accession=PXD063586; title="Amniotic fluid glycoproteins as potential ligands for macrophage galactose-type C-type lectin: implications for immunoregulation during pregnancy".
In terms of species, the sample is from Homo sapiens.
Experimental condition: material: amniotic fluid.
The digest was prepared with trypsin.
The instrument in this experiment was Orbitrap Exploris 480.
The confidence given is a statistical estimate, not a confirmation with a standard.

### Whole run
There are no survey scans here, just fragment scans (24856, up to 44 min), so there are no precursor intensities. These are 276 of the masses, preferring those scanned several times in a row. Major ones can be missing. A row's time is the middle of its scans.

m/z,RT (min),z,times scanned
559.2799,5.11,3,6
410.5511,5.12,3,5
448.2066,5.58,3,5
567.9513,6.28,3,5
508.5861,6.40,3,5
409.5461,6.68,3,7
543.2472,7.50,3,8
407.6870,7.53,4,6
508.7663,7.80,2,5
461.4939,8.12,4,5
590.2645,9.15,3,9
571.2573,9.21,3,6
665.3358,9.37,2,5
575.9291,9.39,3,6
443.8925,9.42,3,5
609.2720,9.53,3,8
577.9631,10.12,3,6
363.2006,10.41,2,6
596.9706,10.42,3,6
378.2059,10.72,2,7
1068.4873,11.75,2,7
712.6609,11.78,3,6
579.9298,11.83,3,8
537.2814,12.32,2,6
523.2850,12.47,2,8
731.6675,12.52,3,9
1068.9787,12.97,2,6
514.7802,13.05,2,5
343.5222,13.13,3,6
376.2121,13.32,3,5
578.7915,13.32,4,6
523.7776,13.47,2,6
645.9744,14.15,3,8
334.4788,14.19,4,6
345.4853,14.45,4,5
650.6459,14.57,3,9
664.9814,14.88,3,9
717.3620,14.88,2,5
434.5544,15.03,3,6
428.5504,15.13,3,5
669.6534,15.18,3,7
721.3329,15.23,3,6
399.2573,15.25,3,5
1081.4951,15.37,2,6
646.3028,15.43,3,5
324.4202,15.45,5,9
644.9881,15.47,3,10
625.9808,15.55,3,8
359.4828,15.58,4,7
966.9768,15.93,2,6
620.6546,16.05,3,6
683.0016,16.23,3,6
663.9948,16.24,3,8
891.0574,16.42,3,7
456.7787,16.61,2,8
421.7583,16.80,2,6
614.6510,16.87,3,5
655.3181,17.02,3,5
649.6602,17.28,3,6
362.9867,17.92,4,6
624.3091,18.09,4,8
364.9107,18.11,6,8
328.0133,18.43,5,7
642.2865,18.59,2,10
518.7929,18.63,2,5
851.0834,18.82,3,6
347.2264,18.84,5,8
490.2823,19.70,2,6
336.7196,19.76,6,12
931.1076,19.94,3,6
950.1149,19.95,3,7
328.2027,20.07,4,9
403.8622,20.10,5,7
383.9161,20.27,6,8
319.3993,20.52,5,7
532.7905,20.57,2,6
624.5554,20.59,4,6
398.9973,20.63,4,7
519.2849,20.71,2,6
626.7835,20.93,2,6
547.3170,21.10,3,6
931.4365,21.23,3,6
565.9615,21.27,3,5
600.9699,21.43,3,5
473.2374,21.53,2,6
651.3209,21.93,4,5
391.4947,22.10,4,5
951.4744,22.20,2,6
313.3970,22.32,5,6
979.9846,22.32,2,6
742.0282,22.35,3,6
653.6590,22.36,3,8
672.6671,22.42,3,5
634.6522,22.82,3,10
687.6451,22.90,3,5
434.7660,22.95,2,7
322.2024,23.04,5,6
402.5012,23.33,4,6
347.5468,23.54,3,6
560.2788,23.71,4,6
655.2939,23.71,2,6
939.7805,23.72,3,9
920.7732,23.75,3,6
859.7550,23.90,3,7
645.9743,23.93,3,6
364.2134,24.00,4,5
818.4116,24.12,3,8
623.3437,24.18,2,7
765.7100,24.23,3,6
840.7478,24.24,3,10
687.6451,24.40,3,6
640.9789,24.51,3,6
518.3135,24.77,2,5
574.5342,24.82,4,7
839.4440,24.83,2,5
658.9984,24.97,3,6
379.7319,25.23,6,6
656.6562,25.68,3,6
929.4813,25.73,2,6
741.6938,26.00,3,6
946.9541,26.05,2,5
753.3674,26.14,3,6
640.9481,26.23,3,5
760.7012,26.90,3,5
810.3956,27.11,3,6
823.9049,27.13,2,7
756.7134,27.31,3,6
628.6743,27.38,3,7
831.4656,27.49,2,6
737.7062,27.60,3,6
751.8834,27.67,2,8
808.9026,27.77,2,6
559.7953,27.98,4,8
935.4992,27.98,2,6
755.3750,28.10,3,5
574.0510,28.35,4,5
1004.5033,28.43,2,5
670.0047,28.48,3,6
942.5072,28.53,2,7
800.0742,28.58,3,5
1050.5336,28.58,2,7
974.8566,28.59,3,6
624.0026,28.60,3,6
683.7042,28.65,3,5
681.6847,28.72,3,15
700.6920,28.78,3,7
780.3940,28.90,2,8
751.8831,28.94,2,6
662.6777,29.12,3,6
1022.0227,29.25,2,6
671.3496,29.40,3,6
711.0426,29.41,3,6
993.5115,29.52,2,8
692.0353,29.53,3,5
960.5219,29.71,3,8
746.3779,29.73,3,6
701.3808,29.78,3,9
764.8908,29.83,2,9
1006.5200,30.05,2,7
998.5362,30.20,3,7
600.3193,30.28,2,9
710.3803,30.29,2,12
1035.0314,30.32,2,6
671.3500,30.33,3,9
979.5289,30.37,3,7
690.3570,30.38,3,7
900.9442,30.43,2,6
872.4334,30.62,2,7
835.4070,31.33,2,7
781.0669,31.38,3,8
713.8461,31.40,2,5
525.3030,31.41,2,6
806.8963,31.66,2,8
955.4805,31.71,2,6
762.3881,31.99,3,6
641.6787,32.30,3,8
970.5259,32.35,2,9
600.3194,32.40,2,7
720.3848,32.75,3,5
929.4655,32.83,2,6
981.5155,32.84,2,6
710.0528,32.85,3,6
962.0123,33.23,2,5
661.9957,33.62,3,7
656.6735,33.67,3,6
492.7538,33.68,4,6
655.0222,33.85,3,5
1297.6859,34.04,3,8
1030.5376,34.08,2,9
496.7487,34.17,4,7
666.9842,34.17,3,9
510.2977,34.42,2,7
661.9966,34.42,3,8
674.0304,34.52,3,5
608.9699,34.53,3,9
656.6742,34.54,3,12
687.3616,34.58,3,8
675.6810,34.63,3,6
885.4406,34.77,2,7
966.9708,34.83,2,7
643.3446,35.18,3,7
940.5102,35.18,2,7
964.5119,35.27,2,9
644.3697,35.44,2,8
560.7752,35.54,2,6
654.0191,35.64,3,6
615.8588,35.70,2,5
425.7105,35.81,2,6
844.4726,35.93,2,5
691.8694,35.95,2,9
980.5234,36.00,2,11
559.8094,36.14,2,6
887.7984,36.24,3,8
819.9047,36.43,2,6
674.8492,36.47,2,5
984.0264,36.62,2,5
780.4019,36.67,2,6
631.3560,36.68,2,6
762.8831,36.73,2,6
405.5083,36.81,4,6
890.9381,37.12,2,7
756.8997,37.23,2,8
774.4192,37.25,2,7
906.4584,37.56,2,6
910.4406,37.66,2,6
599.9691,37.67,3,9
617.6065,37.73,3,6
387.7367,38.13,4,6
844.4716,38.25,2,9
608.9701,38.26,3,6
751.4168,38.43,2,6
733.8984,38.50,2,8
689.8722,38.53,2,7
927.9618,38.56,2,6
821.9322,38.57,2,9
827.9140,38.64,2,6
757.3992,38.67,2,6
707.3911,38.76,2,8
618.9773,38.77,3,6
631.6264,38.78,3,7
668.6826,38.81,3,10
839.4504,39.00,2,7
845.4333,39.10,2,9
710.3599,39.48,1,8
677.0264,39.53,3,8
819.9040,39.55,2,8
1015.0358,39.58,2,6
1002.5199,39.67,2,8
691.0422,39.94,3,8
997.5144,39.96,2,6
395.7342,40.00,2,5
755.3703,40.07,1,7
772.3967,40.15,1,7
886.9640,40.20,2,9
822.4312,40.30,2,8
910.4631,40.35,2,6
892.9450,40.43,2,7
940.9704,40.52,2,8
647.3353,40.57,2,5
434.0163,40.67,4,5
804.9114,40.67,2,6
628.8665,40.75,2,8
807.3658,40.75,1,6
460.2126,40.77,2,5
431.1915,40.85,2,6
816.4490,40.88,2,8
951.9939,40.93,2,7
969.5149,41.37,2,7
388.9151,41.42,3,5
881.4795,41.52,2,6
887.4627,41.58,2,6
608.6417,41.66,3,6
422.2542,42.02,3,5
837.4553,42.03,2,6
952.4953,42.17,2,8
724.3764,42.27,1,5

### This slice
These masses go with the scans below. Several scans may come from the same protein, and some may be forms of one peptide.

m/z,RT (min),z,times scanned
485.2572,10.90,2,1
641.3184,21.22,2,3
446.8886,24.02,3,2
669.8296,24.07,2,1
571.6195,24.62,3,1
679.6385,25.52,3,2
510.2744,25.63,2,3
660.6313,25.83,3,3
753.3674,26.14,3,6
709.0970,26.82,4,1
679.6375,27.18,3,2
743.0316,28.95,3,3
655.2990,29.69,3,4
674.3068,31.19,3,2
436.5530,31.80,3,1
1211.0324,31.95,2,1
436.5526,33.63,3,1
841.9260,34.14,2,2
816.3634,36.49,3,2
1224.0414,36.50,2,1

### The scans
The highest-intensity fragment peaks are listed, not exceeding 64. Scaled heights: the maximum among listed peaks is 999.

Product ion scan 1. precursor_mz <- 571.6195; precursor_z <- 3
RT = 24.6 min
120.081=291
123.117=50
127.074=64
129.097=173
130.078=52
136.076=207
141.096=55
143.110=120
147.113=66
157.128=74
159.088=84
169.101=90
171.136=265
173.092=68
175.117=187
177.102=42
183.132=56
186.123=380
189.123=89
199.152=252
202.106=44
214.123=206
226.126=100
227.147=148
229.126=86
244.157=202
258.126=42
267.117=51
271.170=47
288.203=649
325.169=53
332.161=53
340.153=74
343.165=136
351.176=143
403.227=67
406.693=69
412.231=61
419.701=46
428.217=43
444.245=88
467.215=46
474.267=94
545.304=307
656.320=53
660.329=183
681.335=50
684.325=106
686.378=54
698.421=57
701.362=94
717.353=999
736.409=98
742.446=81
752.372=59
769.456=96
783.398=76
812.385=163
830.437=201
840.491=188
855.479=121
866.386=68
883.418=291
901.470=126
Shortlist:
#1 MYK[Carbamidomethyl]GFQALGDAADIR, very low
#2 [Carbamidomethyl]-MYKGFQALGDAADIR, very low
From: Metalloproteinase inhibitor 1 (TIMP1, P01033), if the peptide is right
Assigned peaks, assuming the first: 120.081 = imm F, 136.076 = imm Y, 175.117 = y1, 229.126 = y4-NH3++, 267.117 = a2, 288.203 = y2, 403.227 = y3, 406.693 = b6++, 474.267 = y4, 545.304 = y5, 656.320 = a5, 660.329 = y6, 684.325 = b5, 701.362 = y13-NH3++, 717.353 = y7, 812.385 = b6, 830.437 = y8, 866.386 = b7-NH3, 883.418 = b7, 901.470 = y9

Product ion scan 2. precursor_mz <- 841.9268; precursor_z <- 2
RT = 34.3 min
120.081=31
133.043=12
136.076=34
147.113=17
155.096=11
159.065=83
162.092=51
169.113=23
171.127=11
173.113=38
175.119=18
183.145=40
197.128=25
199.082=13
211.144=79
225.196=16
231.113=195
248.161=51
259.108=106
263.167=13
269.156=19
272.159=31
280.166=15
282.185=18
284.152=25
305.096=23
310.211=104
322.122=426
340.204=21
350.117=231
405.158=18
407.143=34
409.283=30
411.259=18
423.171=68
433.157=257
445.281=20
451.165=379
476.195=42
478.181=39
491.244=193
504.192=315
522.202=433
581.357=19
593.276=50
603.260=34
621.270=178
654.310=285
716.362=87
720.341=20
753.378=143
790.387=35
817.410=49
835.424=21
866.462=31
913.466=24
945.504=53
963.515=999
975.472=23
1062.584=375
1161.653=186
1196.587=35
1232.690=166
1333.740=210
Shortlist:
#1 [Delta:H(2)C(2)]-C[Carbamidomethyl]YTAVVPLVYGGETK, fairly high
From: Immunoglobulin J chain (JCHAIN, P01591)
Assigned peaks: 133.043 = imm C(cam), 136.076 = imm Y, 147.113 = y1, 197.128 = VP internal, 211.144 = PL internal, 248.161 = y2, 272.159 = TAV internal, 310.211 = VPL internal, 322.122 = a2, 350.117 = b2, 409.283 = VVPL internal, 423.171 = a3, 433.157 = b3-H2O, 451.165 = b3, 491.244 = y5, 504.192 = b4-H2O, 522.202 = b4, 593.276 = a5, 603.260 = b5-H2O, 621.270 = b5, 654.310 = y6, 720.341 = b6, 753.378 = y7, 866.462 = y8, 945.504 = y9-H2O, 963.515 = y9, 1062.584 = y10, 1161.653 = y11, 1232.690 = y12, 1333.740 = y13

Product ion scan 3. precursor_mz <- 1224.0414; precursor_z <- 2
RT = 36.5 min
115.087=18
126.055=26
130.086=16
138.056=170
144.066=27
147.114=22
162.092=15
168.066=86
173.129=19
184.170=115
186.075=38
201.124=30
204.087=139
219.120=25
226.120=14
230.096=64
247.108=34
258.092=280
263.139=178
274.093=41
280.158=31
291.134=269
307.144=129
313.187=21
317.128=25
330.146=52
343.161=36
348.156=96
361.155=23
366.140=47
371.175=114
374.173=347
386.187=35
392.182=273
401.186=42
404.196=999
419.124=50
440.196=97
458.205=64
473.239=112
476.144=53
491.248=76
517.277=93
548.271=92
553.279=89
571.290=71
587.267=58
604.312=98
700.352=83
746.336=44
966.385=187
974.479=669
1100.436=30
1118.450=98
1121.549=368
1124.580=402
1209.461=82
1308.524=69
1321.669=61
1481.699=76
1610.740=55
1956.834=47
Shortlist:
#1 [Delta:H(2)C(2)]-TYTVGC[Carbamidomethyl]EEC[Carbamidomethyl]TVFPC[Carbamidomethyl]LSIPC[Carbamidomethyl]K, medium
From: Metalloproteinase inhibitor 1 (TIMP1, P01033), if the peptide is right
Assigned peaks: 130.086 = y1-NH3, 147.114 = y1, 173.129 = TV-CO internal, 201.124 = TV internal, 230.096 = PC[Carbamidomethyl]-CO internal, 258.092 = PC[Carbamidomethyl] internal, 263.139 = a2, 291.134 = b2, 307.144 = y2, 317.128 = VGC[Carbamidomethyl] internal, 361.155 = C[Carbamidomethyl]TV internal, 371.175 = PC[Carbamidomethyl]L internal, 374.173 = b3-H2O, 386.187 = y3-H2O, 392.182 = b3, 404.196 = y3, 419.124 = C[Carbamidomethyl]EE internal, 458.205 = PC[Carbamidomethyl]LS internal, 473.239 = b4-H2O, 476.144 = GC[Carbamidomethyl]EE internal, 491.248 = b4, 517.277 = y4, 548.271 = b5, 571.290 = PC[Carbamidomethyl]LSI internal, 604.312 = y5, 966.385 = b8, 974.479 = y8, 1121.549 = y9, 1209.461 = b10-H2O, 1308.524 = b11-H2O, 1321.669 = y11, 1481.699 = y12, 1610.740 = y13, 1956.834 = y16

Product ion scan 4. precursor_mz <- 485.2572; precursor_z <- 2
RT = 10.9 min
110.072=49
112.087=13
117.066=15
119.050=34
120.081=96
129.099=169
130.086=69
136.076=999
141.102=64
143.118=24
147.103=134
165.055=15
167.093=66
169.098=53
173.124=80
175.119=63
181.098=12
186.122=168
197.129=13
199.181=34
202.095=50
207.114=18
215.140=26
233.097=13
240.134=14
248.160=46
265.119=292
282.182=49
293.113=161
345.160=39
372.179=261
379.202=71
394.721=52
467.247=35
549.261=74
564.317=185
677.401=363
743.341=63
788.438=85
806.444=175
Shortlist:
#1 YEIK[Carbamidomethyl]MTK, medium
From: Metalloproteinase inhibitor 1 (TIMP1, P01033), if the peptide is right
Assigned peaks: 130.086 = y1-NH3, 136.076 = imm Y, 233.097 = MT internal, 248.160 = y2, 265.119 = a2, 293.113 = b2, 379.202 = y3, 394.721 = y6-H2O++, 564.317 = y4, 677.401 = y5, 788.438 = y6-H2O, 806.444 = y6

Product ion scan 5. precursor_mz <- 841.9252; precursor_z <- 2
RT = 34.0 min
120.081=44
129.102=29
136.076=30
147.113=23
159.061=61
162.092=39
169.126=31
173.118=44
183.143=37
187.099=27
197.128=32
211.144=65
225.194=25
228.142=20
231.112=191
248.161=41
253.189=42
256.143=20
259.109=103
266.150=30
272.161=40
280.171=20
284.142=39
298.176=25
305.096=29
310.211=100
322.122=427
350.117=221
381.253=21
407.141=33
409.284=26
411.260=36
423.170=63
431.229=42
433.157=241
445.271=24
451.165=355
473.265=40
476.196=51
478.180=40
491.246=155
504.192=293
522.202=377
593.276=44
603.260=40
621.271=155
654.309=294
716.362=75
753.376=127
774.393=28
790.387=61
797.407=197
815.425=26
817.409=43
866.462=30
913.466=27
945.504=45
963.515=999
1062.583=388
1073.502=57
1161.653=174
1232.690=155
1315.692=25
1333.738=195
The same precursor as scan 2 and at about the same time. Shared peaks include that scan's y6, y7, y8, y9, y10, y11, y12 and y13.
Shortlist:
#1 [Delta:H(2)C(2)]-C[Carbamidomethyl]YTAVVPLVYGGETK, fairly high
From: Immunoglobulin J chain (JCHAIN, P01591)
Assigned peaks: 129.102 = y1-H2O, 136.076 = imm Y, 147.113 = y1, 159.061 = a1, 197.128 = VP internal, 211.144 = PL internal, 248.161 = y2, 272.161 = TAV internal, 310.211 = VPL internal, 322.122 = a2, 350.117 = b2, 409.284 = VVPL internal, 423.170 = a3, 433.157 = b3-H2O, 451.165 = b3, 491.246 = y5, 504.192 = b4-H2O, 522.202 = b4, 593.276 = a5, 603.260 = b5-H2O, 621.271 = b5, 654.309 = y6, 753.376 = y7, 866.462 = y8, 945.504 = y9-H2O, 963.515 = y9, 1062.583 = y10, 1161.653 = y11, 1232.690 = y12, 1333.738 = y13

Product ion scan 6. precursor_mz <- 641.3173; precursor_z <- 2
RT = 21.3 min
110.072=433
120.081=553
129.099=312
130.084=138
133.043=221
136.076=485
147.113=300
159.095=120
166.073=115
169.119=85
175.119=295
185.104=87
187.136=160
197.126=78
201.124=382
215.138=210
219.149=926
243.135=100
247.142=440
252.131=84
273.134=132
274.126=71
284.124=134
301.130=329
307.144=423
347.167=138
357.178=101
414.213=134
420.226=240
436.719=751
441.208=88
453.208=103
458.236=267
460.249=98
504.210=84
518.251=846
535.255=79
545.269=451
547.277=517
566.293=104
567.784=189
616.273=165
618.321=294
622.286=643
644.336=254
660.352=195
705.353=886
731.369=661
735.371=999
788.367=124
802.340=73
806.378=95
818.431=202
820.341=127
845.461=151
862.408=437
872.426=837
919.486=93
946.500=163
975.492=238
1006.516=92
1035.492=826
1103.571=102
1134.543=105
Shortlist:
#1 FVYHLSDLC[Carbamidomethyl]K, high
From: Immunoglobulin J chain (JCHAIN, P01591)
Assigned peaks: 110.072 = imm H, 120.081 = imm F, 130.084 = y1-NH3, 133.043 = imm C(cam), 136.076 = imm Y, 147.113 = y1, 201.124 = LS internal, 219.149 = a2, 247.142 = b2, 273.134 = YH-CO internal, 301.130 = YH internal, 307.144 = y2, 414.213 = YHL internal, 420.226 = y3, 436.719 = y7++, 453.208 = HLSD internal, 518.251 = y8++, 535.255 = y4, 567.784 = y9++, 622.286 = y5, 660.352 = b5, 735.371 = y6, 862.408 = b7, 872.426 = y7, 975.492 = b8, 1035.492 = y8

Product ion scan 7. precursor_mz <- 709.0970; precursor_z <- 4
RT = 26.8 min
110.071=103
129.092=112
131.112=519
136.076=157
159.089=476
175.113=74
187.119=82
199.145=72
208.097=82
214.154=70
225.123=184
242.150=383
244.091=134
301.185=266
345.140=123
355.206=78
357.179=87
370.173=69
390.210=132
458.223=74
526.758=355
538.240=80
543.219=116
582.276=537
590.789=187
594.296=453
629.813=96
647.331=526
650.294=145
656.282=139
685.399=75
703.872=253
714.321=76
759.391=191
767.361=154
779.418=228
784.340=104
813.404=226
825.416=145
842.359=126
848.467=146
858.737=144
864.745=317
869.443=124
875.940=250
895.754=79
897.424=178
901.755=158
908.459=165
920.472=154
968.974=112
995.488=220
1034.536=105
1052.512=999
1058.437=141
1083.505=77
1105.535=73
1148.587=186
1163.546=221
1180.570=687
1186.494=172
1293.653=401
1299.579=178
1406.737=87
Shortlist:
#1 LQSGTHC[Carbamidomethyl]LWTDQLLQGSEK[Carbamidomethyl]GFQSR, medium
From: Metalloproteinase inhibitor 1 (TIMP1, P01033), if the peptide is right
Assigned peaks: 110.071 = imm H, 159.089 = imm W, 214.154 = a2, 225.123 = b2-NH3, 242.150 = b2, 244.091 = DQ internal, 301.185 = a3, 345.140 = TDQ internal, 357.179 = DQL internal, 390.210 = y3, 458.223 = TDQL internal, 526.758 = y9++, 582.276 = y10-NH3++, 590.789 = y10++, 594.296 = y5, 647.331 = y11++, 650.294 = b11++, 703.872 = y12++, 714.321 = b12++, 759.391 = y13-NH3++, 779.418 = y6, 784.340 = b7, 825.416 = y14++, 864.745 = y22+++, 875.940 = y15++, 897.424 = b8, 908.459 = y7, 968.974 = y16++, 995.488 = y8, 1052.512 = y9, 1083.505 = b9, 1105.535 = y18++, 1163.546 = y10-NH3, 1180.570 = y10, 1293.653 = y11, 1299.579 = b11, 1406.737 = y12

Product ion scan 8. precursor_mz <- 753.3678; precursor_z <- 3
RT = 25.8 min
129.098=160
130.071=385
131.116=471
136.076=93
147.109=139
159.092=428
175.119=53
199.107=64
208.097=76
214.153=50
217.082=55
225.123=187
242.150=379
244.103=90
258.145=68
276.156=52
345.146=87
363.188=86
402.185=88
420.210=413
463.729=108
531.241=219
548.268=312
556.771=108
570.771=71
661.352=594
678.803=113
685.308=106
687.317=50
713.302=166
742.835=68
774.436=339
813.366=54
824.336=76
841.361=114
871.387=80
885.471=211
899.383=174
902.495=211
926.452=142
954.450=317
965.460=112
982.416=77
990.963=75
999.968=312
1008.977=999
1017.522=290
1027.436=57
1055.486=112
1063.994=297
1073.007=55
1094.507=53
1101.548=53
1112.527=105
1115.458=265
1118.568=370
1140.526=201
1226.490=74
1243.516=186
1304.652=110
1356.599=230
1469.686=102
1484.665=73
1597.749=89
Shortlist:
#1 LQSGTH[Carbamidomethyl]C[Carbamidomethyl]LWTDQLLQGSEK, medium
From: Metalloproteinase inhibitor 1 (TIMP1, P01033), if the peptide is right
Assigned peaks: 130.071 = y2-NH3++, 159.092 = imm W, 214.153 = a2, 217.082 = TD internal, 225.123 = b2-NH3, 242.150 = b2, 258.145 = y2-H2O, 276.156 = y2, 363.188 = y3, 420.210 = y4, 531.241 = y5-NH3, 548.268 = y5, 570.771 = b9++, 661.352 = y6, 678.803 = b11++, 742.835 = b12++, 774.436 = y7, 813.366 = a7, 824.336 = b7-NH3, 841.361 = b7, 885.471 = y8-NH3, 902.495 = y8, 926.452 = a8, 954.450 = b8, 965.460 = y16++, 999.968 = y17-H2O++, 1008.977 = y17++, 1017.522 = y9, 1063.994 = y18-H2O++, 1073.007 = y18++, 1101.548 = y10-NH3, 1112.527 = a9, 1118.568 = y10, 1140.526 = b9, 1304.652 = y11, 1356.599 = b11, 1484.665 = b12, 1597.749 = b13

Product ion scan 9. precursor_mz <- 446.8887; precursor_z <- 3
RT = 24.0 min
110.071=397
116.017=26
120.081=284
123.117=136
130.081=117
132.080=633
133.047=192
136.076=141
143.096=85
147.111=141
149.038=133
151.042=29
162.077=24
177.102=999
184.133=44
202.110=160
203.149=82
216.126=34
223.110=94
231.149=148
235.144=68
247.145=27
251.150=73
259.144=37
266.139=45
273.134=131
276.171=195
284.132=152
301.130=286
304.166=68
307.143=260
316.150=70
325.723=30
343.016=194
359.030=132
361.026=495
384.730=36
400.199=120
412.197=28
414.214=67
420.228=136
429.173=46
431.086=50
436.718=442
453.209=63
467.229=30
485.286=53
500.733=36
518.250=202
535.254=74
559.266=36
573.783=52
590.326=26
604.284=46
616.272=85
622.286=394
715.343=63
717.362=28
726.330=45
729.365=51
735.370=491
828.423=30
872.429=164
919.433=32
Compared with scan 6, this peptide measures about 57.02 Da heavier. Shared peaks include scan 6's y2, y3, y4, y5, y6, y7, y7++ and y8++. Shifted by that mass: that scan's b2 to 304.166, b7 to 919.433.
Shortlist:
#1 [Carbamidomethyl]-FVYHLSDLC[Carbamidomethyl]K, medium
From: Immunoglobulin J chain (JCHAIN, P01591), if the peptide is right
Assigned peaks: 110.071 = imm H, 120.081 = imm F, 136.076 = imm Y, 147.111 = y1, 177.102 = a1, 251.150 = HL internal, 273.134 = YH-CO internal, 276.171 = a2, 301.130 = YH internal, 304.166 = b2, 307.143 = y2, 316.150 = LSD internal, 400.199 = VYH internal, 414.214 = YHL internal, 420.228 = y3, 436.718 = y7++, 453.209 = HLSD internal, 467.229 = b3, 518.250 = y8++, 535.254 = y4, 559.266 = y9-NH3++, 604.284 = b4, 622.286 = y5, 735.370 = y6, 872.429 = y7, 919.433 = b7

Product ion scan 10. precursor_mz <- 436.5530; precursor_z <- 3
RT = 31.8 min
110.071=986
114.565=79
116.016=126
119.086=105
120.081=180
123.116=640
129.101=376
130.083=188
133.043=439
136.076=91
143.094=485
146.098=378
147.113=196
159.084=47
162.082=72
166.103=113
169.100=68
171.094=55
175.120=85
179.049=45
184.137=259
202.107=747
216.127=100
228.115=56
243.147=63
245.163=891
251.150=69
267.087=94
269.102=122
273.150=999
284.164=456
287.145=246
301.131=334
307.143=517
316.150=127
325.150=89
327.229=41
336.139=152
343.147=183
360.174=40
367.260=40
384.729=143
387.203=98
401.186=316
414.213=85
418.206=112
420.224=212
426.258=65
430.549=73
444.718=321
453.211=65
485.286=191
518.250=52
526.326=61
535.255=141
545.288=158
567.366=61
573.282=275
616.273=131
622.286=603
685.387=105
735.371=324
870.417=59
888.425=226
Against scan 6, the neutral mass is about 26.02 Da heavier. The peaks in common include scan 6's y1, y2, y3, y4, y5, y6 and y8++. Shifted by that mass: that scan's b7 to 888.425.
Shortlist:
#1 [Delta:H(2)C(2)]-FVYHLSDLC[Carbamidomethyl]K, medium
From: Immunoglobulin J chain (JCHAIN, P01591), if the peptide is right
Assigned peaks: 110.071 = imm H, 120.081 = imm F, 129.101 = y1-H2O, 133.043 = imm C(cam), 136.076 = imm Y, 146.098 = a1, 147.113 = y1, 245.163 = a2, 251.150 = HL internal, 287.145 = b4++, 301.131 = YH internal, 307.143 = y2, 316.150 = LSD internal, 387.203 = b6++, 414.213 = YHL internal, 420.224 = y3, 430.549 = precursor-H2O+++, 444.718 = b7++, 453.211 = HLSD internal, 518.250 = y8++, 535.255 = y4, 545.288 = a4, 573.282 = b4, 622.286 = y5, 735.371 = y6, 870.417 = b7-H2O, 888.425 = b7

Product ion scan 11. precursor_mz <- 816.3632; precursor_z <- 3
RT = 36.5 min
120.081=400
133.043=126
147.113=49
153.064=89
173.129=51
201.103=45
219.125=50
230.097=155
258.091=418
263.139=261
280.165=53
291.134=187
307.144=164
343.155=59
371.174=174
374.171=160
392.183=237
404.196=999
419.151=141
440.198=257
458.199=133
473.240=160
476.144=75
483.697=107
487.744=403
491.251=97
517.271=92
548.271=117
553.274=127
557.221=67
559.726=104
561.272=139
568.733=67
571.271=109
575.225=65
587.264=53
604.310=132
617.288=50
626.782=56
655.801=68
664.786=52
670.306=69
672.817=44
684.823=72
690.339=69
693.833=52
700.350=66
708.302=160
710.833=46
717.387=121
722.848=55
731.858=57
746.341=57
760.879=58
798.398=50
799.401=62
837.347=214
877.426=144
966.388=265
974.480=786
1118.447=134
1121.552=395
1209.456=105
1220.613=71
Shortlist:
#1 [Delta:H(2)C(2)]-TYTVGC[Carbamidomethyl]EEC[Carbamidomethyl]TVFPC[Carbamidomethyl]LSIPC[Carbamidomethyl]K, fairly high
From: Metalloproteinase inhibitor 1 (TIMP1, P01033)
Assigned peaks: 120.081 = imm F, 133.043 = imm C(cam), 147.113 = y1, 230.097 = PC[Carbamidomethyl]-CO internal, 258.091 = PC[Carbamidomethyl] internal, 263.139 = a2, 291.134 = b2, 307.144 = y2, 371.174 = PC[Carbamidomethyl]L internal, 374.171 = b3-H2O, 392.183 = b3, 404.196 = y3, 473.240 = b4-H2O, 476.144 = GC[Carbamidomethyl]EE internal, 487.744 = y8++, 491.251 = b4, 548.271 = b5, 561.272 = y9++, 604.310 = y5, 708.302 = b6, 837.347 = b7, 877.426 = y7, 966.388 = b8, 974.480 = y8, 1121.552 = y9, 1209.456 = b10-H2O, 1220.613 = y10

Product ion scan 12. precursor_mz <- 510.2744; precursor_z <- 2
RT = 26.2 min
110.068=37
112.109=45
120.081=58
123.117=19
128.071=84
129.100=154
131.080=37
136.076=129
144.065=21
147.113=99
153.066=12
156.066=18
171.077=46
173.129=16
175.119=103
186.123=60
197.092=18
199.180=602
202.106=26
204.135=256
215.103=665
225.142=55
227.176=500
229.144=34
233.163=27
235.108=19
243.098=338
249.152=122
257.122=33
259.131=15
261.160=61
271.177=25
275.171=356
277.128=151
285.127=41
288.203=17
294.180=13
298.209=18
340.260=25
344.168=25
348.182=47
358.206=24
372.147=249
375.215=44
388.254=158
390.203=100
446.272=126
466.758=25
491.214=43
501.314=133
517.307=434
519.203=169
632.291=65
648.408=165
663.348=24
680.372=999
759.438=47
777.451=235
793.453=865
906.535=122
Shortlist:
#1 [Delta:H(2)C(2)]-SEEFLIAGK, fairly high
From: Metalloproteinase inhibitor 1 (TIMP1, P01033)
Assigned peaks: 120.081 = imm F, 147.113 = y1, 186.123 = y2-H2O, 204.135 = y2, 215.103 = a2, 243.098 = b2, 275.171 = y3, 388.254 = y4, 390.203 = EFL internal, 491.214 = a4, 519.203 = b4, 632.291 = b5, 648.408 = y6, 759.438 = y7-H2O, 777.451 = y7

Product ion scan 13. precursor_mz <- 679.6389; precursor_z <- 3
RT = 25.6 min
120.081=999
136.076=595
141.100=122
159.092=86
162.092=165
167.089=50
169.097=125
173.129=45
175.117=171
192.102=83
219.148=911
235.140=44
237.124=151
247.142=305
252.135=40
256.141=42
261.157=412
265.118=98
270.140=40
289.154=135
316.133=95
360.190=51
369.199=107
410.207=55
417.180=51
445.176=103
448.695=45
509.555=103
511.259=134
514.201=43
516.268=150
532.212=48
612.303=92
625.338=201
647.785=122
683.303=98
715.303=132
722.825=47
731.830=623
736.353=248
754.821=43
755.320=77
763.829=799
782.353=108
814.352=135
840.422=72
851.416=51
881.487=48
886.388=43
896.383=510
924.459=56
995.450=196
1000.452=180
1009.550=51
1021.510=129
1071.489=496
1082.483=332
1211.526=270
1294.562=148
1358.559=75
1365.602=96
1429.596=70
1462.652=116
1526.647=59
Shortlist:
#1 FVYTPAM[Oxidation]ESVC[Carbamidomethyl]GYFH[Carbamidomethyl]R, fairly high
From: Metalloproteinase inhibitor 1 (TIMP1, P01033)
Assigned peaks: 120.081 = imm F, 136.076 = imm Y, 169.097 = PA internal, 175.117 = y1, 219.148 = a2, 237.124 = YT-CO internal, 247.142 = b2, 265.118 = YT internal, 316.133 = PAM[Oxidation] internal, 369.199 = y2, 410.207 = b3, 417.180 = TPAM[Oxidation] internal, 445.176 = PAM[Oxidation]E internal, 448.695 = y6++, 511.259 = b4, 516.268 = y3, 683.303 = y11-CH4SO++, 715.303 = y11++, 731.830 = y12-CH4SO++, 736.353 = y5, 754.821 = y12-H2O++, 755.320 = y12-NH3++, 763.829 = y12++, 782.353 = y13-CH4SO++, 814.352 = y13++, 896.383 = y6, 995.450 = y7, 1082.483 = y8, 1211.526 = y9, 1294.562 = y10-CH4SO, 1365.602 = y11-CH4SO, 1429.596 = y11, 1462.652 = y12-CH4SO, 1526.647 = y12

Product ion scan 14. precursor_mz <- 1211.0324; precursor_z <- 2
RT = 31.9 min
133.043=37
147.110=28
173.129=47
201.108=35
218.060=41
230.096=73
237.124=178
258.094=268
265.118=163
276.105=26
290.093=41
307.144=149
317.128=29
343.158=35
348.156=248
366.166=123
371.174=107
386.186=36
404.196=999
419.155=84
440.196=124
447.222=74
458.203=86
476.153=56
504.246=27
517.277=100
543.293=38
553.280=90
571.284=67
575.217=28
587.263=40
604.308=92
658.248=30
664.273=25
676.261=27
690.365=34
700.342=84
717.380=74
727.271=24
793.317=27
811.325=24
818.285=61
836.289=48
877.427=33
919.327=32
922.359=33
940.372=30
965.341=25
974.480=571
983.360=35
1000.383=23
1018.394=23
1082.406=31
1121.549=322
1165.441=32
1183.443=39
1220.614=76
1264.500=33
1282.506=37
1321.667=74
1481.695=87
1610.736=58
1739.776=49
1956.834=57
Relative to scan 11, the neutral mass is about 26.02 Da lighter. The peaks in common include scan 11's y1, y2, y3, y5, y7, y8, y9 and y10. Shifted by that mass: scan 11's b2 to 265.118, b3 to 366.166, b7 to 811.325, b8 to 940.372.
Shortlist:
#1 TYTVGC[Carbamidomethyl]EEC[Carbamidomethyl]TVFPC[Carbamidomethyl]LSIPC[Carbamidomethyl]K, high
From: Metalloproteinase inhibitor 1 (TIMP1, P01033)
Assigned peaks: 133.043 = imm C(cam), 147.110 = y1, 218.060 = GC[Carbamidomethyl] internal, 237.124 = a2, 265.118 = b2, 307.144 = y2, 317.128 = VGC[Carbamidomethyl] internal, 348.156 = b3-H2O, 366.166 = b3, 371.174 = PC[Carbamidomethyl]L internal, 386.186 = y3-H2O, 404.196 = y3, 447.222 = b4-H2O, 504.246 = b5-H2O, 517.277 = y4, 604.308 = y5, 664.273 = b6-H2O, 793.317 = b7-H2O, 811.325 = b7, 877.427 = y7, 922.359 = b8-H2O, 940.372 = b8, 974.480 = y8, 1121.549 = y9, 1183.443 = b10-H2O, 1220.614 = y10, 1282.506 = b11-H2O, 1321.667 = y11, 1481.695 = y12, 1610.736 = y13, 1739.776 = y14, 1956.834 = y16

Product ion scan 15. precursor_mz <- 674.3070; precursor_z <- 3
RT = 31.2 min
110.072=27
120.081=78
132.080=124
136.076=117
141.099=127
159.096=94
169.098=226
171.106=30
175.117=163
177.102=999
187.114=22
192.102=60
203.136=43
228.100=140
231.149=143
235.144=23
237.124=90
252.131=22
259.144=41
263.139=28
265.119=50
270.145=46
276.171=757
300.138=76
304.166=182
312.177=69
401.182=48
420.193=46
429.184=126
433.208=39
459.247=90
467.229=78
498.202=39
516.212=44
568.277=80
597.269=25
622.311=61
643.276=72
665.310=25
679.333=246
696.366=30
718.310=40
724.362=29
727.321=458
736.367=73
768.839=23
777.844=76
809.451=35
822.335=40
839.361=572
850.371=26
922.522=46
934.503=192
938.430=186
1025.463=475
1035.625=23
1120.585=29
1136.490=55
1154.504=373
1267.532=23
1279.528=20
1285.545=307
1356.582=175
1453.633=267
Shortlist:
#1 [Carbamidomethyl]-FVYTPAMESVC[Carbamidomethyl]GYFHR, medium
From: Metalloproteinase inhibitor 1 (TIMP1, P01033), if the peptide is right
Assigned peaks: 110.072 = imm H, 120.081 = imm F, 136.076 = imm Y, 169.098 = PA internal, 175.117 = y1, 177.102 = a1, 235.144 = VY-CO internal, 237.124 = YT-CO internal, 263.139 = VY internal, 265.119 = YT internal, 270.145 = TPA internal, 276.171 = a2, 300.138 = PAM internal, 304.166 = b2, 312.177 = y2, 401.182 = TPAM internal, 433.208 = YTPA internal, 459.247 = y3, 467.229 = b3, 516.212 = PAMES internal, 568.277 = b4, 622.311 = y4, 643.276 = y10++, 679.333 = y5, 718.310 = y12-H2O++, 727.321 = y12++, 736.367 = b6, 768.839 = y13-H2O++, 777.844 = y13++, 822.335 = y6-NH3, 839.361 = y6, 850.371 = y14-H2O++, 938.430 = y7, 1025.463 = y8, 1136.490 = y9-H2O, 1154.504 = y9, 1267.532 = y10-H2O, 1285.545 = y10, 1356.582 = y11, 1453.633 = y12

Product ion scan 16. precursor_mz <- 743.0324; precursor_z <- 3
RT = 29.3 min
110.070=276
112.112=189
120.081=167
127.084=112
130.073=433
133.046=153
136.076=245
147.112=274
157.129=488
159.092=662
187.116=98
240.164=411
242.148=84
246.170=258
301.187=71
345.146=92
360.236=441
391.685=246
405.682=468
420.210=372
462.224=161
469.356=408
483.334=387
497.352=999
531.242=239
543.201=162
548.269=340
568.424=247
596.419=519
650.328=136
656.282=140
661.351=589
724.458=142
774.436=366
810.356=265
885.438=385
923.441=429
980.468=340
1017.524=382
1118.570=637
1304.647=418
Shortlist:
#1 [Delta:H(2)C(2)]-LQSGTHC[Carbamidomethyl]LWTDQLLQGSEK, fairly high
From: Metalloproteinase inhibitor 1 (TIMP1, P01033)
Assigned peaks: 110.070 = imm H, 112.112 = a1, 147.112 = y1, 159.092 = imm W, 405.682 = b7++, 420.210 = y4, 462.224 = b8++, 531.242 = y5-NH3, 548.269 = y5, 650.328 = b6, 661.351 = y6, 774.436 = y7, 810.356 = b7, 923.441 = b8, 980.468 = y17++, 1017.524 = y9, 1118.570 = y10, 1304.647 = y11

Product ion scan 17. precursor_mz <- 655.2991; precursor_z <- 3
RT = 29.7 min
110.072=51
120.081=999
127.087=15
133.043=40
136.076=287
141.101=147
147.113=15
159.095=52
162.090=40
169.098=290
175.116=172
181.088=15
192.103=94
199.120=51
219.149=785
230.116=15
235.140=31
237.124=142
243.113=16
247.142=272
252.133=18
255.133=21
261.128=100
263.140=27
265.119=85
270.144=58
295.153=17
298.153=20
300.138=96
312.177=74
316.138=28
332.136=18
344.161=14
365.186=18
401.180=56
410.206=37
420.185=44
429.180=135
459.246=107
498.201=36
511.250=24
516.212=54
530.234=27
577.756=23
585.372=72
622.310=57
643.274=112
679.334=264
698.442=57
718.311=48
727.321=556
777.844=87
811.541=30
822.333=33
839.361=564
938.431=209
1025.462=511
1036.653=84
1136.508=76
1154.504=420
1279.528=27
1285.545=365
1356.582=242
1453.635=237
Relative to scan 13, this peptide measures about 73.02 Da lighter. The peaks in common include that scan's b2, b3 and b4. Moved by the same mass, divided by the ion's charge: that scan's y11 to 1356.582, y12 to 1453.635, y12++ to 727.321, y13++ to 777.844.
Shortlist:
#1 FVYTPAMESVC[Carbamidomethyl]GYFHR, high
From: Metalloproteinase inhibitor 1 (TIMP1, P01033)
Assigned peaks: 110.072 = imm H, 120.081 = imm F, 133.043 = imm C(cam), 136.076 = imm Y, 141.101 = PA-CO internal, 169.098 = PA internal, 219.149 = a2, 237.124 = YT-CO internal, 247.142 = b2, 252.133 = TPA-H2O internal, 263.140 = VY internal, 265.119 = YT internal, 270.144 = TPA internal, 295.153 = y2-NH3, 300.138 = PAM internal, 312.177 = y2, 410.206 = b3, 420.185 = y6++, 429.180 = PAME internal, 459.246 = y3, 511.250 = b4, 516.212 = PAMES internal, 577.756 = y9++, 622.310 = y4, 643.274 = y10++, 718.311 = y12-H2O++, 727.321 = y12++, 777.844 = y13++, 822.333 = y6-NH3, 839.361 = y6, 938.431 = y7, 1025.462 = y8, 1154.504 = y9, 1356.582 = y11, 1453.635 = y12

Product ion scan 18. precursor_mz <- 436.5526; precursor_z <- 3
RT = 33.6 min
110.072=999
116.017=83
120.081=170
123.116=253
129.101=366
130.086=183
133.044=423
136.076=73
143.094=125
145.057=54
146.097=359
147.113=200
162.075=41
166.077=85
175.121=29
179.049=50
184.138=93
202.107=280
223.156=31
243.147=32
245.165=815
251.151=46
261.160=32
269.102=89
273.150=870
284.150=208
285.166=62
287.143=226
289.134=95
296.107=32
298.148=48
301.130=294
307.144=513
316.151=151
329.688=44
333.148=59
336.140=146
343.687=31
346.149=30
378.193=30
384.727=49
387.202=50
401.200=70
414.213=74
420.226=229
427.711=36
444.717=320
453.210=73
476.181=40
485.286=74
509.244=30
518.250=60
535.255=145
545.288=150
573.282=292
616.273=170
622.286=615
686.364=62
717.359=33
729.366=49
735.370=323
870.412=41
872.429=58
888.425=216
Relative to scan 6, this peptide measures about 26.02 Da heavier. Recurring here: that scan's y1, y2, y3, y4, y5, y6, y7 and y8++. Shifted by that mass: scan 6's b5 to 686.364, b7 to 888.425.
Shortlist:
#1 [Delta:H(2)C(2)]-FVYHLSDLC[Carbamidomethyl]K, fairly high
From: Immunoglobulin J chain (JCHAIN, P01591)
Assigned peaks: 110.072 = imm H, 120.081 = imm F, 129.101 = y1-H2O, 130.086 = y1-NH3, 133.044 = imm C(cam), 136.076 = imm Y, 146.097 = a1, 147.113 = y1, 202.107 = y3-NH3++, 223.156 = HL-CO internal, 245.165 = a2, 251.151 = HL internal, 287.143 = b4++, 289.134 = y2-H2O, 301.130 = YH internal, 307.144 = y2, 316.151 = LSD internal, 343.687 = b5++, 378.193 = b6-H2O++, 387.202 = b6++, 414.213 = YHL internal, 420.226 = y3, 427.711 = y7-H2O++, 444.717 = b7++, 453.210 = HLSD internal, 476.181 = SDLC[Carbamidomethyl] internal, 509.244 = y8-H2O++, 518.250 = y8++, 535.255 = y4, 545.288 = a4, 573.282 = b4, 622.286 = y5, 686.364 = b5, 717.359 = y6-H2O, 735.370 = y6, 870.412 = b7-H2O, 872.429 = y7, 888.425 = b7

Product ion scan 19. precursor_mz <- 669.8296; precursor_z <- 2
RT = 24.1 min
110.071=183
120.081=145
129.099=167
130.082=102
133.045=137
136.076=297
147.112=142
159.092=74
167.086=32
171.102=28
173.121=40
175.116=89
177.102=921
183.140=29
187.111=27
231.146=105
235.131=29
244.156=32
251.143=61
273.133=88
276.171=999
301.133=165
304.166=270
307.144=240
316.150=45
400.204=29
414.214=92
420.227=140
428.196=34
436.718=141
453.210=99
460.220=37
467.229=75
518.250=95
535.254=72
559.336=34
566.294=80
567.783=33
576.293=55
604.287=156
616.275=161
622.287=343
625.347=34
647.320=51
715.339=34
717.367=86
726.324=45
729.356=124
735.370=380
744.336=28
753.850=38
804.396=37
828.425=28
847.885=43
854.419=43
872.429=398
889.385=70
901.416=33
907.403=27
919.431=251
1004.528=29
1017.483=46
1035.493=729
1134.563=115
Relative to scan 6, the neutral mass is about 57.02 Da heavier. Shared peaks include scan 6's y4, y5, y6, y7, y7++, y8, y8++ and y9++. Shifted by that mass: scan 6's b2 to 304.166, b5 to 717.367, b7 to 919.431.
Shortlist:
#1 [Carbamidomethyl]-FVYHLSDLC[Carbamidomethyl]K, fairly high
From: Immunoglobulin J chain (JCHAIN, P01591)
Assigned peaks: 110.071 = imm H, 120.081 = imm F, 136.076 = imm Y, 147.112 = y1, 177.102 = a1, 276.171 = a2, 304.166 = b2, 307.144 = y2, 316.150 = LSD internal, 414.214 = YHL internal, 420.227 = y3, 436.718 = y7++, 453.210 = HLSD internal, 460.220 = b7++, 467.229 = b3, 518.250 = y8++, 535.254 = y4, 567.783 = y9++, 576.293 = a4, 604.287 = b4, 622.287 = y5, 717.367 = b5, 735.370 = y6, 804.396 = b6, 854.419 = y7-H2O, 872.429 = y7, 901.416 = b7-H2O, 919.431 = b7, 1017.483 = y8-H2O, 1035.493 = y8, 1134.563 = y9

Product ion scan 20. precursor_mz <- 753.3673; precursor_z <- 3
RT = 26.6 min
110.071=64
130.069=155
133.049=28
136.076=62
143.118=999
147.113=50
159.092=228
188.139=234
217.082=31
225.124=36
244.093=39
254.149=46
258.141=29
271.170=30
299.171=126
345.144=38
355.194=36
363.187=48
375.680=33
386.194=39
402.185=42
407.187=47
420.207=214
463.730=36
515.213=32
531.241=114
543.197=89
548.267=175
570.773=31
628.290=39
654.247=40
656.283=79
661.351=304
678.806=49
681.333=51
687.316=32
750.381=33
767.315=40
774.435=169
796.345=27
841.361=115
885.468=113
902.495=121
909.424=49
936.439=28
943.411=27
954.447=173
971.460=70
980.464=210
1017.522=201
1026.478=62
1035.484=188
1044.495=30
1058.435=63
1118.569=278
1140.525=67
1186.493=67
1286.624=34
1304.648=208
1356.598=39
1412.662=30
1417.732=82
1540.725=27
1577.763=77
Relative to scan 16, the neutral mass is about 31.00 Da heavier. Shared peaks include that scan's y4, y5, y6, y7, y9, y10, y11 and y17++. Moved by the same mass: that scan's b6 to 681.333, b7 to 841.361, b8 to 954.447.
Shortlist:
#1 [Carbamidomethyl]-LQSGTHC[Carbamidomethyl]LWTDQLLQGSEK, medium
From: Metalloproteinase inhibitor 1 (TIMP1, P01033), if the peptide is right
Assigned peaks: 110.071 = imm H, 130.069 = y2-NH3++, 143.118 = a1, 147.113 = y1, 159.092 = imm W, 217.082 = TD internal, 244.093 = DQ internal, 258.141 = y2-H2O, 299.171 = b2, 363.187 = y3, 420.207 = y4, 531.241 = y5-NH3, 548.267 = y5, 661.351 = y6, 678.806 = b11++, 681.333 = b6, 774.435 = y7, 841.361 = b7, 885.468 = y8-NH3, 902.495 = y8, 936.439 = b8-H2O, 954.447 = b8, 971.460 = y17-H2O++, 980.464 = y17++, 1017.522 = y9, 1035.484 = y18-H2O++, 1044.495 = y18++, 1118.569 = y10, 1140.525 = b9, 1304.648 = y11, 1356.598 = b11, 1417.732 = y12, 1577.763 = y13

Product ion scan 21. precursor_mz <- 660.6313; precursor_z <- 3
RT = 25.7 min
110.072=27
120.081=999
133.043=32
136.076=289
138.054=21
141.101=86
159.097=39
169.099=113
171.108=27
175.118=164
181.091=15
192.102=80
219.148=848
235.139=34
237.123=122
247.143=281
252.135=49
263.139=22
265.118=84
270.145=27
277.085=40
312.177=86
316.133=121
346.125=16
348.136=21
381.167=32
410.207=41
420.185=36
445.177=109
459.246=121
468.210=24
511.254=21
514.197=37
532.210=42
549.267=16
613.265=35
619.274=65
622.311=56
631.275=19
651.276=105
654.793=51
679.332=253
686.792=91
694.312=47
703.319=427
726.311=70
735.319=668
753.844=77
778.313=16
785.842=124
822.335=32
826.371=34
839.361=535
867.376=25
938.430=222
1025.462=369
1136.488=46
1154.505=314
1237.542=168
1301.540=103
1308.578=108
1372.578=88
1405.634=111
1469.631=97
Relative to scan 13, this peptide measures about 57.02 Da lighter. Shared peaks include that scan's b2, b3, b4 and y1. Shifted by that mass, divided by the ion's charge: scan 13's y2 to 312.177, y3 to 459.246, y6 to 839.361, y6++ to 420.185, y7 to 938.430.
Shortlist:
#1 FVYTPAM[Oxidation]ESVC[Carbamidomethyl]GYFHR, high
From: Metalloproteinase inhibitor 1 (TIMP1, P01033)
Assigned peaks: 110.072 = imm H, 120.081 = imm F, 133.043 = imm C(cam), 136.076 = imm Y, 141.101 = PA-CO internal, 169.099 = PA internal, 175.118 = y1, 219.148 = a2, 237.123 = YT-CO internal, 247.143 = b2, 252.135 = TPA-H2O internal, 263.139 = VY internal, 265.118 = YT internal, 270.145 = TPA internal, 277.085 = M[Oxidation]E internal, 312.177 = y2, 316.133 = PAM[Oxidation] internal, 410.207 = b3, 420.185 = y6++, 445.177 = PAM[Oxidation]E internal, 459.246 = y3, 511.254 = b4, 532.210 = PAM[Oxidation]ES internal, 619.274 = y10-CH4SO++, 622.311 = y4, 631.275 = PAM[Oxidation]ESV internal, 651.276 = y10++, 654.793 = y11-CH4SO++, 686.792 = y11++, 703.319 = y12-CH4SO++, 726.311 = y12-H2O++, 735.319 = y12++, 753.844 = y13-CH4SO++, 785.842 = y13++, 822.335 = y6-NH3, 839.361 = y6, 867.376 = y14++, 938.430 = y7, 1025.462 = y8, 1136.488 = y9-H2O, 1154.505 = y9, 1237.542 = y10-CH4SO, 1308.578 = y11-CH4SO, 1372.578 = y11, 1405.634 = y12-CH4SO, 1469.631 = y12

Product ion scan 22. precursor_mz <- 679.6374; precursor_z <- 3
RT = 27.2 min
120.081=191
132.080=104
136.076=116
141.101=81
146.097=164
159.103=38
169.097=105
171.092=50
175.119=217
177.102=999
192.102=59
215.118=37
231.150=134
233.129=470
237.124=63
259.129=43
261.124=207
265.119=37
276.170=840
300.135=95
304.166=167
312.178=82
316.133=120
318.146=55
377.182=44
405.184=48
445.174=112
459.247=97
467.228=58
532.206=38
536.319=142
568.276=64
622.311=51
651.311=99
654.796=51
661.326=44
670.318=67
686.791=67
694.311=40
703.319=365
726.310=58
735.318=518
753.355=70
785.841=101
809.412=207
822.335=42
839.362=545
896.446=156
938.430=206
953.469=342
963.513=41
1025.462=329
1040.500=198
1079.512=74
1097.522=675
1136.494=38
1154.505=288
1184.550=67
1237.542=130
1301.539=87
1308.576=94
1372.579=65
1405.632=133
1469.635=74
Relative to scan 21, this peptide measures about 57.02 Da heavier. The peaks in common include scan 21's y7, y8, y9, y11, y11++, y12, y12++ and y13++. Moved by the same mass: scan 21's b2 to 304.166, b3 to 467.228, b4 to 568.276.
Shortlist:
#1 [Carbamidomethyl]-FVYTPAM[Oxidation]ESVC[Carbamidomethyl]GYFHR, medium
From: Metalloproteinase inhibitor 1 (TIMP1, P01033), if the peptide is right
Assigned peaks: 120.081 = imm F, 136.076 = imm Y, 141.101 = PA-CO internal, 169.097 = PA internal, 175.119 = y1, 177.102 = a1, 237.124 = YT-CO internal, 265.119 = YT internal, 276.170 = a2, 304.166 = b2, 312.178 = y2, 316.133 = PAM[Oxidation] internal, 445.174 = PAM[Oxidation]E internal, 459.247 = y3, 467.228 = b3, 532.206 = PAM[Oxidation]ES internal, 568.276 = b4, 622.311 = y4, 654.796 = y11-CH4SO++, 686.791 = y11++, 703.319 = y12-CH4SO++, 726.310 = y12-H2O++, 735.318 = y12++, 785.841 = y13++, 822.335 = y6-NH3, 839.362 = y6, 938.430 = y7, 1025.462 = y8, 1136.494 = y9-H2O, 1154.505 = y9, 1237.542 = y10-CH4SO, 1301.539 = y10, 1308.576 = y11-CH4SO, 1372.579 = y11, 1405.632 = y12-CH4SO, 1469.635 = y12

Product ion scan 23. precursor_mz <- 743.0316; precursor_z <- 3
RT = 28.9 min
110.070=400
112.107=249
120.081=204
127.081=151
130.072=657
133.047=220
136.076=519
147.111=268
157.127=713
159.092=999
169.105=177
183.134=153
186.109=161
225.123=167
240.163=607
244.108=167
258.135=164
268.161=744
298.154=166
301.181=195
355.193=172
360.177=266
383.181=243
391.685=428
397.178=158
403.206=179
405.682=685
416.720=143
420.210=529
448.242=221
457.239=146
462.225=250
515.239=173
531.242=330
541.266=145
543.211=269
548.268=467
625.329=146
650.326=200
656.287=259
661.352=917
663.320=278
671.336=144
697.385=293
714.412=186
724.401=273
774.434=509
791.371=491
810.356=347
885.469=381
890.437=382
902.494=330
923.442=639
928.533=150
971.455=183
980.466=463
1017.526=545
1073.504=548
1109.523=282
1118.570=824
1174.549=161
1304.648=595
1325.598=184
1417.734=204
Same precursor as scan 16 and at about the same time. Recurring here: that scan's y4, y5, y6, y7, y9, y10, y11 and y17++.
Shortlist:
#1 [Delta:H(2)C(2)]-LQSGTHC[Carbamidomethyl]LWTDQLLQGSEK, low
From: Metalloproteinase inhibitor 1 (TIMP1, P01033), if the peptide is right
Assigned peaks: 110.070 = imm H, 147.111 = y1, 159.092 = imm W, 405.682 = b7++, 420.210 = y4, 462.225 = b8++, 531.242 = y5-NH3, 548.268 = y5, 650.326 = b6, 661.352 = y6, 774.434 = y7, 810.356 = b7, 885.469 = y8-NH3, 902.494 = y8, 923.442 = b8, 971.455 = y17-H2O++, 980.466 = y17++, 1017.526 = y9, 1109.523 = b9, 1118.570 = y10, 1304.648 = y11, 1325.598 = b11, 1417.734 = y12

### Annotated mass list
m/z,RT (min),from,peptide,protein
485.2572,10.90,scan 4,YEIK[Carbamidomethyl]MTK (uncertain),"TIMP1, if the peptide is right"
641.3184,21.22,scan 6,FVYHLSDLC[Carbamidomethyl]K,JCHAIN
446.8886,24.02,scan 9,[Carbamidomethyl]-FVYHLSDLC[Carbamidomethyl]K (uncertain),"JCHAIN, if the peptide is right"
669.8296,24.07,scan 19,[Carbamidomethyl]-FVYHLSDLC[Carbamidomethyl]K,JCHAIN
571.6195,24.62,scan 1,MYK[Carbamidomethyl]GFQALGDAADIR (only a guess),"TIMP1, if the peptide is right"
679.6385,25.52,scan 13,FVYTPAM[Oxidation]ESVC[Carbamidomethyl]GYFH[Carbamidomethyl]R,TIMP1
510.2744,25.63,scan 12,[Delta:H(2)C(2)]-SEEFLIAGK,TIMP1
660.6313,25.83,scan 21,FVYTPAM[Oxidation]ESVC[Carbamidomethyl]GYFHR,TIMP1
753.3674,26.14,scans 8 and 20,[Carbamidomethyl]-LQSGTHC[Carbamidomethyl]LWTDQLLQGSEK (uncertain),"TIMP1, if the peptide is right"
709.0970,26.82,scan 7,LQSGTHC[Carbamidomethyl]LWTDQLLQGSEK[Carbamidomethyl]GFQSR (uncertain),"TIMP1, if the peptide is right"
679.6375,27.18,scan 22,[Carbamidomethyl]-FVYTPAM[Oxidation]ESVC[Carbamidomethyl]GYFHR (uncertain),"TIMP1, if the peptide is right"
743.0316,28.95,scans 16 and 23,[Delta:H(2)C(2)]-LQSGTHC[Carbamidomethyl]LWTDQLLQGSEK,TIMP1
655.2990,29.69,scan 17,FVYTPAMESVC[Carbamidomethyl]GYFHR,TIMP1
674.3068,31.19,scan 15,[Carbamidomethyl]-FVYTPAMESVC[Carbamidomethyl]GYFHR (uncertain),"TIMP1, if the peptide is right"
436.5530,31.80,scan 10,[Delta:H(2)C(2)]-FVYHLSDLC[Carbamidomethyl]K (uncertain),"JCHAIN, if the peptide is right"
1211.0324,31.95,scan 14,TYTVGC[Carbamidomethyl]EEC[Carbamidomethyl]TVFPC[Carbamidomethyl]LSIPC[Carbamidomethyl]K,TIMP1
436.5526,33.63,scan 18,[Delta:H(2)C(2)]-FVYHLSDLC[Carbamidomethyl]K,JCHAIN
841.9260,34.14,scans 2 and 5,[Delta:H(2)C(2)]-C[Carbamidomethyl]YTAVVPLVYGGETK,JCHAIN
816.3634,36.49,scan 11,[Delta:H(2)C(2)]-TYTVGC[Carbamidomethyl]EEC[Carbamidomethyl]TVFPC[Carbamidomethyl]LSIPC[Carbamidomethyl]K,TIMP1
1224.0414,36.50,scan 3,[Delta:H(2)C(2)]-TYTVGC[Carbamidomethyl]EEC[Carbamidomethyl]TVFPC[Carbamidomethyl]LSIPC[Carbamidomethyl]K (uncertain),"TIMP1, if the peptide is right"

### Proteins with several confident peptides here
- Scans 2, 5, 6, 18 and 19: 2 peptides of Immunoglobulin J chain (JCHAIN, P01591). These scans cover residues 83-92 and 131-145 of its 159 residues. Scans 9 and 10 may belong here too.
- Scans 11, 12, 13, 14, 16, 17 and 21: 4 peptides of Metalloproteinase inhibitor 1 (TIMP1, P01033). These scans cover residues 83-98, 103-111 and 142-180 of its 207 residues. Scans 1, 3, 4, 7, 8, 15, 20, 22 and 23 may belong here too.